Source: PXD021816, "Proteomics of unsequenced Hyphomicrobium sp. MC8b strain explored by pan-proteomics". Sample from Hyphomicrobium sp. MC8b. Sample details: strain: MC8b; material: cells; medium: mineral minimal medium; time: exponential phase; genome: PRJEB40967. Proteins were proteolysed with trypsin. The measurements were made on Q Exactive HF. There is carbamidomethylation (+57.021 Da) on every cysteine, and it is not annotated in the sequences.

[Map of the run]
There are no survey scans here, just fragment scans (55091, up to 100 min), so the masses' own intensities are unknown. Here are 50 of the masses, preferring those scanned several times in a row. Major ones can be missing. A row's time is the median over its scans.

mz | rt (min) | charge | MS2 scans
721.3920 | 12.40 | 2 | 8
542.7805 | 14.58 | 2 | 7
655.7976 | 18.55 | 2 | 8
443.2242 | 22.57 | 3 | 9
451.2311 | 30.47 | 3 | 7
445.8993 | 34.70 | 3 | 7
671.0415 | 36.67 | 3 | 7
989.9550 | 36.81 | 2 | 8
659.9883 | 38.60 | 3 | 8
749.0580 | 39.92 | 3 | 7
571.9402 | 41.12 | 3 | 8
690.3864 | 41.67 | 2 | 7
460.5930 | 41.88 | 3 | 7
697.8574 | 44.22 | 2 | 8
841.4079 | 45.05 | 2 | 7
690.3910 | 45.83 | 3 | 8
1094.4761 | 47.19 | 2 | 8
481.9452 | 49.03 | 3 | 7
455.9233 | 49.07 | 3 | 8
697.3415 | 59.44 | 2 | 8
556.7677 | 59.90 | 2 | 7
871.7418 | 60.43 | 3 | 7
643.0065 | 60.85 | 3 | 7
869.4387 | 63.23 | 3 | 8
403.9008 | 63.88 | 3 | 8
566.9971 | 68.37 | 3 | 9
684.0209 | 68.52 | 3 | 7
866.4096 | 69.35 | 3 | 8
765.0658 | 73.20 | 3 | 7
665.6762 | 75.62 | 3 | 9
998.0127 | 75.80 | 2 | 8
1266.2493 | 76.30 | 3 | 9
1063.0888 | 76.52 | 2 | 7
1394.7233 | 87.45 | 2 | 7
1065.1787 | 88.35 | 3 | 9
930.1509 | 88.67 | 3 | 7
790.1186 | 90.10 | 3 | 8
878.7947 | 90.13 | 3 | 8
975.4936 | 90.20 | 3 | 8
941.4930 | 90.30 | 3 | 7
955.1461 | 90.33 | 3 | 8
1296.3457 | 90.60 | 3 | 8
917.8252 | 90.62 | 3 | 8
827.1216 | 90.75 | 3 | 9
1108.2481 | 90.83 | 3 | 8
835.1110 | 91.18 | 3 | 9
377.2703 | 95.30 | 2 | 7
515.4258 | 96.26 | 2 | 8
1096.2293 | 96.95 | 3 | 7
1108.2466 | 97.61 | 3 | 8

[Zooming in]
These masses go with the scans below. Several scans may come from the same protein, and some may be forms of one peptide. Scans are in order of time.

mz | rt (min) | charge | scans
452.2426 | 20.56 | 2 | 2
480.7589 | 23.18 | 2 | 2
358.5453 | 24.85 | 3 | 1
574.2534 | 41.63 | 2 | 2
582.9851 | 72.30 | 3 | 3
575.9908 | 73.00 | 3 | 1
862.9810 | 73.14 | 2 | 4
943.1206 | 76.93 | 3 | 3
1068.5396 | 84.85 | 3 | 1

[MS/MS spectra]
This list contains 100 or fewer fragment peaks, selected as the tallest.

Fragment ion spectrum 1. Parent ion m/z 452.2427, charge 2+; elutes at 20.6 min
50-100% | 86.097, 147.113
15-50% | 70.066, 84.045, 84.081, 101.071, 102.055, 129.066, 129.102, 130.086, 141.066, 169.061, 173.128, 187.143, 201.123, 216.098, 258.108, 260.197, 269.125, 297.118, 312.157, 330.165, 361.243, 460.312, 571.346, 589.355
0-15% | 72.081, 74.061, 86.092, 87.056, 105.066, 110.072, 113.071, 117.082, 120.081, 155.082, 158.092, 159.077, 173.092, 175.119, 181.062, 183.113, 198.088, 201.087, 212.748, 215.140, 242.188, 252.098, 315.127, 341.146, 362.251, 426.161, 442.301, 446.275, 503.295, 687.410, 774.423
ID: EGGAEVTIK
Reliability: 99%
Source protein: NAD(P)H dehydrogenase (quinone) (SAMN04488557_3001, A0A1I7NR65, Hyphomicrobium facile)
Assignments:
* 147.113 = y1
* 260.197 = y2
* 361.243 = y3
* 460.312 = y4
* 589.355 = y5
* 315.127 = b4
* 129.102 = y1-H2O
* 130.086 = y1-NH3
* 242.188 = y2-H2O
* 442.301 = y4-H2O
* 571.346 = y5-H2O
* 169.061 = b2-H2O
* 297.118 = b4-H2O
* 426.161 = b5-H2O
* 102.055 = a1
* 159.077 = a2
* 216.098 = a3
* 101.071 = int(GA-CO)
* 129.066 = int(GA)
* 173.092 = int(AE-CO)
* 173.128 = int(VT-CO)
* 183.113 = int(VT-H2O)
* 187.143 = int(TI-CO)
* 201.087 = int(AE)
* 201.123 = int(VT)
* 215.140 = int(TI)
* 258.108 = int(GAE)
* 312.157 = int(EVT-H2O)
* 330.165 = int(EVT)
* 72.081 = Imm-V
* 74.061 = Imm-T
* 84.045 = Imm-E-H2O
* 84.081 = Imm-K-NH3
* 86.097 = Imm-L/I

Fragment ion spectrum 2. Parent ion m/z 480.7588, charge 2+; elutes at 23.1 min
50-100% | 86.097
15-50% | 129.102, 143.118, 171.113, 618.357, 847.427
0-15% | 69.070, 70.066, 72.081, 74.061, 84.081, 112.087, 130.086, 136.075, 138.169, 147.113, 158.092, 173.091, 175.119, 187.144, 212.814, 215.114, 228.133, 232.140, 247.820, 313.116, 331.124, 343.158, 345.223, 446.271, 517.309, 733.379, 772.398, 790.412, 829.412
ID: IGGDTATIGR
Reliability: 99%
Source protein: Formylmethanofuran dehydrogenase, subunit C (SAMN04488557_3756, A0A1I7NVK4, Hyphomicrobium facile)
Assignments:
* 175.119 = y1
* 232.140 = y2
* 345.223 = y3
* 446.271 = y4
* 517.309 = y5
* 618.357 = y6
* 733.379 = y7
* 790.412 = y8
* 847.427 = y9
* 171.113 = b2
* 228.133 = b3
* 343.158 = b4
* 158.092 = y1-NH3
* 215.114 = y2-NH3
* 772.398 = y8-H2O
* 829.412 = y9-H2O
* 143.118 = a2
* 173.091 = int(TA)
* 331.124 = int(GGDT)
* 74.061 = Imm-T
* 86.097 = Imm-L/I
* 112.087 = Imm-R-NH3

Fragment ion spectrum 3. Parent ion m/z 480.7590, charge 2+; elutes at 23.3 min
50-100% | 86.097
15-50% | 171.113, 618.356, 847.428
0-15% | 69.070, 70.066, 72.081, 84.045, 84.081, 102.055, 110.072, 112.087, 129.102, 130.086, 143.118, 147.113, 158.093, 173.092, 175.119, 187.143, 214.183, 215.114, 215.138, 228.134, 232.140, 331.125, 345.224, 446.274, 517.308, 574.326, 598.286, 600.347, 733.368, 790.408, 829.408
Same precursor as scan 2 and at about the same time. Recurring here: scan 2's y1, y2, y3, y4, y5, y6, y8 and y9.
ID: IGGDTATIGR
Reliability: 99%
Source protein: Formylmethanofuran dehydrogenase, subunit C (SAMN04488557_3756, A0A1I7NVK4, Hyphomicrobium facile)
Assignments:
* 175.119 = y1
* 232.140 = y2
* 345.224 = y3
* 446.274 = y4
* 517.308 = y5
* 618.356 = y6
* 790.408 = y8
* 847.428 = y9
* 171.113 = b2
* 228.134 = b3
* 158.093 = y1-NH3
* 215.114 = y2-NH3
* 600.347 = y6-H2O
* 829.408 = y9-H2O
* 598.286 = b7-H2O
* 143.118 = a2
* 173.092 = int(TA)
* 187.143 = int(TI-CO)
* 215.138 = int(TI)
* 331.125 = int(GGDT)
* 86.097 = Imm-L/I
* 112.087 = Imm-R-NH3

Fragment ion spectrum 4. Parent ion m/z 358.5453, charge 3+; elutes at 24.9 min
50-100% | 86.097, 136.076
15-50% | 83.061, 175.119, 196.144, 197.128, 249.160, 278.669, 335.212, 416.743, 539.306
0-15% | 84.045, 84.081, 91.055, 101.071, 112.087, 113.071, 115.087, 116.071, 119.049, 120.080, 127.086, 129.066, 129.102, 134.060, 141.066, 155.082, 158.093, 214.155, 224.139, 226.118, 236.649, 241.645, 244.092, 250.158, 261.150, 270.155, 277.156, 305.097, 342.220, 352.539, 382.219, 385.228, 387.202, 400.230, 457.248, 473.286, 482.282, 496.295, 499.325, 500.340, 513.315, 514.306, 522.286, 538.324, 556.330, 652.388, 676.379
ID: unidentified

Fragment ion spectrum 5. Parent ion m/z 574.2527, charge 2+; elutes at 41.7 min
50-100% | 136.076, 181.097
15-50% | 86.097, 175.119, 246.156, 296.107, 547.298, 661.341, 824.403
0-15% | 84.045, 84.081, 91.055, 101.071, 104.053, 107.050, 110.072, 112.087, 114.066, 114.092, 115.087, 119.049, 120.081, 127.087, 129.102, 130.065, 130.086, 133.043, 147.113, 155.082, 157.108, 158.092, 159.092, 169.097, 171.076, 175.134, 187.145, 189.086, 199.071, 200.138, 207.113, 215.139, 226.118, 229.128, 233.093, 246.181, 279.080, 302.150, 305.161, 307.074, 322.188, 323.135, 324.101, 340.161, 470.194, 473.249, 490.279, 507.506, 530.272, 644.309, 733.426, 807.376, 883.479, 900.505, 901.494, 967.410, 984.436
ID: YCYNGPAFR
Reliability: 99%
Source protein: Histidine--tRNA ligase (SAMN04488557_2583, A0A1I7NLH8, Hyphomicrobium facile)
Assignments:
* 175.119 = y1
* 322.188 = y2
* 490.279 = y4
* 547.298 = y5
* 661.341 = y6
* 824.403 = y7
* 984.436 = y8
* 324.101 = b2
* 157.108 = y1-H2O
* 158.092 = y1-NH3
* 305.161 = y2-NH3
* 473.249 = y4-NH3
* 530.272 = y5-NH3
* 644.309 = y6-NH3
* 807.376 = y7-NH3
* 967.410 = y8-NH3
* 296.107 = a2
* 127.087 = int(GP-CO)
* 155.082 = int(GP)
* 169.097 = int(PA)
* 226.118 = int(GPA)
* 340.161 = int(NGPA)
* 112.087 = Imm-R-NH3
* 120.081 = Imm-F
* 133.043 = Imm-C(cam)
* 136.076 = Imm-Y

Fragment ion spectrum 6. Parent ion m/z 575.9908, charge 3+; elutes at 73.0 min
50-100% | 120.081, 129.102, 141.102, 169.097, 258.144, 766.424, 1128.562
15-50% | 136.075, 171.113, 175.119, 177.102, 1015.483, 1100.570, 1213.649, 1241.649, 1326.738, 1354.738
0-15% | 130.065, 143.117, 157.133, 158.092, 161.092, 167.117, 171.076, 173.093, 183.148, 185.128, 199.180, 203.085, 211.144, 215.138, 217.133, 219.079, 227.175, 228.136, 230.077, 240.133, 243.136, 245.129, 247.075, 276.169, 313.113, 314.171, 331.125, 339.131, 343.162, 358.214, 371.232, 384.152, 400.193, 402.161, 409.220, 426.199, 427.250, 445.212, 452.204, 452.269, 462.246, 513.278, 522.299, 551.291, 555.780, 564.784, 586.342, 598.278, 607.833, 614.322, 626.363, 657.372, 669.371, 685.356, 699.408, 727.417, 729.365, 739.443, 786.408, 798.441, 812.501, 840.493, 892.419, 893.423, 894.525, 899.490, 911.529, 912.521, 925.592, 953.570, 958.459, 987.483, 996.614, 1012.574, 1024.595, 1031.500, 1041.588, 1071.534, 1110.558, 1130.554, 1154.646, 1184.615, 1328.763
ID: IGGDTATIGRGEILLPAA with an M+1 precursor
Reliability: 99%
Source protein: Formylmethanofuran dehydrogenase, subunit C (SAMN04488557_3756, A0A1I7NVK4, Hyphomicrobium facile)
Assignments:
* 161.092 = y2
* 258.144 = y3
* 371.232 = y4
* 171.113 = b2
* 228.136 = b3
* 343.162 = b4
* 786.408 = b9
* 1128.562 = b12
* 564.784 = b12++
* 1241.649 = b13
* 1354.738 = b14
* 240.133 = y3-H2O
* 426.199 = b5-H2O
* 598.278 = b7-H2O
* 1110.558 = b12-H2O
* 555.780 = b12-H2O++
* 143.117 = a2
* 1100.570 = a12
* 1213.649 = a13
* 1326.738 = a14
* 230.077 = int(GGD)
* 331.125 = int(GGDT)
* 400.193 = int(GRGE)

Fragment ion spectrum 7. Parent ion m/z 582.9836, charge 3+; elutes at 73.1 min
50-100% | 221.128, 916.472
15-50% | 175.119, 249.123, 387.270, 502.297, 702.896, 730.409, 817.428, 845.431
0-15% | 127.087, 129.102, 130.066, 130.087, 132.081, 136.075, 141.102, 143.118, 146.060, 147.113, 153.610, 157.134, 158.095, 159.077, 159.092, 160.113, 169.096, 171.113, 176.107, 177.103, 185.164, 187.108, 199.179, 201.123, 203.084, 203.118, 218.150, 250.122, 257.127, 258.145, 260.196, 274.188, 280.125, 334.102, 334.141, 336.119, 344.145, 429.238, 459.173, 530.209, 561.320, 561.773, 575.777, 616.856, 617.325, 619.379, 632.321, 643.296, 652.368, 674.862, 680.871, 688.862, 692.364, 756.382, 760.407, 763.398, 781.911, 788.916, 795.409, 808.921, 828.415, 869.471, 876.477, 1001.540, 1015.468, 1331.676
ID: IGGDTATIGRGEILLPAA + a sodium ion in place of a proton (+21.982 Da) (site open)
Reliability: 90%
Source protein: Formylmethanofuran dehydrogenase, subunit C (SAMN04488557_3756, A0A1I7NVK4, Hyphomicrobium facile)
Assignments:
* 258.145 = y3
* 616.856 = y12++
* 652.368 = y13++
* 702.896 = y14++
* 760.407 = y15++
* 788.916 = y16++
* 817.428 = y17++
* 171.113 = b2
* 575.777 = b12++
* 632.321 = b13++
* 688.862 = b14++
* 730.409 = y7-H2O
* 1001.540 = y10-NH3
* 808.921 = y17-NH3++
* 143.118 = a2

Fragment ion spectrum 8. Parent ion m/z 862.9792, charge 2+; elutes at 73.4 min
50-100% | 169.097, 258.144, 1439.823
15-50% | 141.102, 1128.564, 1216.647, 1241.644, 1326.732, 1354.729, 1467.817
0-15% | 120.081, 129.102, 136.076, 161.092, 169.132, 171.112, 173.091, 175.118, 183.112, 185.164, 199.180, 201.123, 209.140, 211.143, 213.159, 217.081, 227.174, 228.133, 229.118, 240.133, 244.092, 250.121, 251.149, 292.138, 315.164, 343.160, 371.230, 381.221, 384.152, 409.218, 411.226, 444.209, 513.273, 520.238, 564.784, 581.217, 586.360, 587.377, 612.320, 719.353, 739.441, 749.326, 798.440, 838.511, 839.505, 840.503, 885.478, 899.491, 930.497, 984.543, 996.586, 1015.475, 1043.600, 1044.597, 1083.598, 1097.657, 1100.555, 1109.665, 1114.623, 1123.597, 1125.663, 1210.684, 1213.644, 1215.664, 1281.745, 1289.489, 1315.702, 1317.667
Against scan 7, this peptide measures about 21.99 Da lighter. Shared peaks include scan 7's b2 and y3. Shifted by that mass, divided by the ion's charge: scan 7's b12++ to 564.784.
ID: IGGDTATIGRGEILLPAA
Reliability: 95%
Source protein: Formylmethanofuran dehydrogenase, subunit C (SAMN04488557_3756, A0A1I7NVK4, Hyphomicrobium facile)
Assignments:
* 161.092 = y2
* 258.144 = y3
* 371.230 = y4
* 996.586 = y10
* 1109.665 = y11
* 1281.745 = y13
* 171.112 = b2
* 228.133 = b3
* 343.160 = b4
* 444.209 = b5
* 1128.564 = b12
* 564.784 = b12++
* 1241.644 = b13
* 1354.729 = b14
* 1467.817 = b15
* 240.133 = y3-H2O
* 612.320 = b13-H2O++
* 315.164 = a4
* 1213.644 = a13
* 1326.732 = a14
* 1439.823 = a15

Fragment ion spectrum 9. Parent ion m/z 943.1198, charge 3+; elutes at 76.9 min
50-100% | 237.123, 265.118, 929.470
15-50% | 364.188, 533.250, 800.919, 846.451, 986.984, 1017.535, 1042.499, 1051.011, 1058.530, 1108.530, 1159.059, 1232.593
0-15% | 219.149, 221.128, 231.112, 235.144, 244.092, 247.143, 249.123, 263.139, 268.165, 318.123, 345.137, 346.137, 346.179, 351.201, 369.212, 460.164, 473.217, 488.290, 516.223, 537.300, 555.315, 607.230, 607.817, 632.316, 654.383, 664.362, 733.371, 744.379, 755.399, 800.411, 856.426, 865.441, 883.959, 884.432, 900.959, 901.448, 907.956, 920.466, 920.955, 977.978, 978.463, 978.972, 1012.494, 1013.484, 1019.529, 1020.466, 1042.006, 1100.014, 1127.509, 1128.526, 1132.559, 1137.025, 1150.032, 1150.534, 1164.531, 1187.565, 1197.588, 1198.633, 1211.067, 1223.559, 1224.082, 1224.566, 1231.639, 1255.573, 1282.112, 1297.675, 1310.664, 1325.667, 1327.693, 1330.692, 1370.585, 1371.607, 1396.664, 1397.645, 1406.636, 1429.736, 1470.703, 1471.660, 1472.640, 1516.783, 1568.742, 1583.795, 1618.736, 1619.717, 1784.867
ID: TYVFTDQDGAELCLRPDITVPTCR
Reliability: 99%
Source protein: Histidine--tRNA ligase (SAMN04488557_2583, A0A1I7NLH8, Hyphomicrobium facile)
Assignments:
* 533.250 = y4
* 632.316 = y5
* 733.371 = y6
* 846.451 = y7
* 1058.530 = y9
* 607.817 = y10++
* 664.362 = y11++
* 744.379 = y12++
* 800.919 = y13++
* 865.441 = y14++
* 900.959 = y15++
* 929.470 = y16++
* 986.984 = y17++
* 1051.011 = y18++
* 1108.530 = y19++
* 1159.059 = y20++
* 1232.593 = y21++
* 1282.112 = y22++
* 265.118 = b2
* 364.188 = b3
* 318.123 = y2-NH3
* 516.223 = y4-NH3
* 1583.795 = y13-NH3
* 856.426 = y14-H2O++
* 920.466 = y16-H2O++
* 920.955 = y16-NH3++
* 977.978 = y17-H2O++
* 978.463 = y17-NH3++
* 1042.006 = y18-H2O++
* 1042.499 = y18-NH3++
* 1100.014 = y19-NH3++
* 1150.032 = y20-H2O++
* 1150.534 = y20-NH3++
* 1224.082 = y21-NH3++
* 346.179 = b3-H2O
* 1187.565 = b21-H2O++
* 237.123 = a2
* 219.149 = int(VF-CO)
* 221.128 = int(FT-CO)
* 231.112 = int(FT-H2O)
* 235.144 = int(YV-CO)
* 244.092 = int(DQ)
* 247.143 = int(VF)
* 249.123 = int(FT)
* 263.139 = int(YV)
* 978.972 = y17-NH3++ isotope

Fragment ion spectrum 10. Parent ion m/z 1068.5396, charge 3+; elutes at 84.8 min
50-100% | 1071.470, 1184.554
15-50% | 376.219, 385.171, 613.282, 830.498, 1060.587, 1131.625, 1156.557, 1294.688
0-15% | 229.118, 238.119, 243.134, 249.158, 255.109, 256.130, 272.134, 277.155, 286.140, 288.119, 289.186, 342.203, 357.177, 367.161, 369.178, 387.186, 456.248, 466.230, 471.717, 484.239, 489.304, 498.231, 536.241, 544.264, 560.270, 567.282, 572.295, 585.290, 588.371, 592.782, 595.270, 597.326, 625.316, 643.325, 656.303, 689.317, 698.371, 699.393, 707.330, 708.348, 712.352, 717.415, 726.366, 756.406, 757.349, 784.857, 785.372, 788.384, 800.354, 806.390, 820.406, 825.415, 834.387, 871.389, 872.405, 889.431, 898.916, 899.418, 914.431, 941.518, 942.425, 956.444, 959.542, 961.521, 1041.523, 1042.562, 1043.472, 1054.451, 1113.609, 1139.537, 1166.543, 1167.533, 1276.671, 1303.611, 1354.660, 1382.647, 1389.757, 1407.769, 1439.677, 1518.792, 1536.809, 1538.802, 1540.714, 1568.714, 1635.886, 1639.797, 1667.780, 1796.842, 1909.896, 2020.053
ID: DRP(+15.99)DGTVNGELPTGEIELYATEIEVLSAAK
Reliability: 70%
Competing matches: another sequence or form, 30%
Assignments:
* 289.186 = y3
* 376.219 = y4
* 489.304 = y5
* 588.371 = y6
* 717.415 = y7
* 830.498 = y8
* 959.542 = y9
* 1060.587 = y10
* 1131.625 = y11
* 1294.688 = y12
* 1407.769 = y13
* 1536.809 = y14
* 272.134 = b2
* 757.349 = b7
* 871.389 = b8
* 1667.780 = b16
* 834.387 = b16++
* 1796.842 = b17
* 898.916 = b17++
* 1909.896 = b18
* 941.518 = y9-H2O
* 1113.609 = y11-H2O
* 1276.671 = y12-H2O
* 1389.757 = y13-H2O
* 1518.792 = y14-H2O
* 255.109 = b2-NH3
* 1639.797 = a16
* 238.119 = int(PTG-H2O)
* 256.130 = int(PTG)
* 288.119 = int(TGE)
* 342.203 = int(IEV)
* 385.171 = int(PTGE)
* 899.418 = b17++ isotope

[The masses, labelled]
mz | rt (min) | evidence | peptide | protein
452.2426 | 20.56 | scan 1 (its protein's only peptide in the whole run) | EGGAEVTIK | NAD(P)H dehydrogenase (quinone) (A0A1I7NR65) (rests on one peptide)
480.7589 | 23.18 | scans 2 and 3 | IGGDTATIGR | Formylmethanofuran dehydrogenase, subunit C (A0A1I7NVK4)
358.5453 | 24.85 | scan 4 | unlabelled | -
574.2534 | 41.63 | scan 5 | YCYNGPAFR | Histidine--tRNA ligase (A0A1I7NLH8)
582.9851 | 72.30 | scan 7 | IGGDTATIGRGEILLPAA, carrying a sodium ion in place of a proton (+21.982 Da) at an undetermined site | Formylmethanofuran dehydrogenase, subunit C (A0A1I7NVK4)
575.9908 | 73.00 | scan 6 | IGGDTATIGRGEILLPAA with an M+1 precursor | Formylmethanofuran dehydrogenase, subunit C (A0A1I7NVK4)
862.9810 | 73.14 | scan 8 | IGGDTATIGRGEILLPAA | Formylmethanofuran dehydrogenase, subunit C (A0A1I7NVK4)
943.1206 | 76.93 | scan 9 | TYVFTDQDGAELCLRPDITVPTCR | Histidine--tRNA ligase (A0A1I7NLH8)
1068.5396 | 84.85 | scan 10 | DRP(+15.99)DGTVNGELPTGEIELYATEIEVLSAAK (uncertain) | -

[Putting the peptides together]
- Scans 2, 3, 6, 7 and 8: 2 peptides of Formylmethanofuran dehydrogenase, subunit C (SAMN04488557_3756, A0A1I7NVK4, Hyphomicrobium facile). These scans cover residues 253-270 of its 270 residues.
- Scans 5 and 9: 2 peptides of Histidine--tRNA ligase (SAMN04488557_2583, A0A1I7NLH8, Hyphomicrobium facile). These scans cover residues 54-77 and 92-100 of its 392 residues.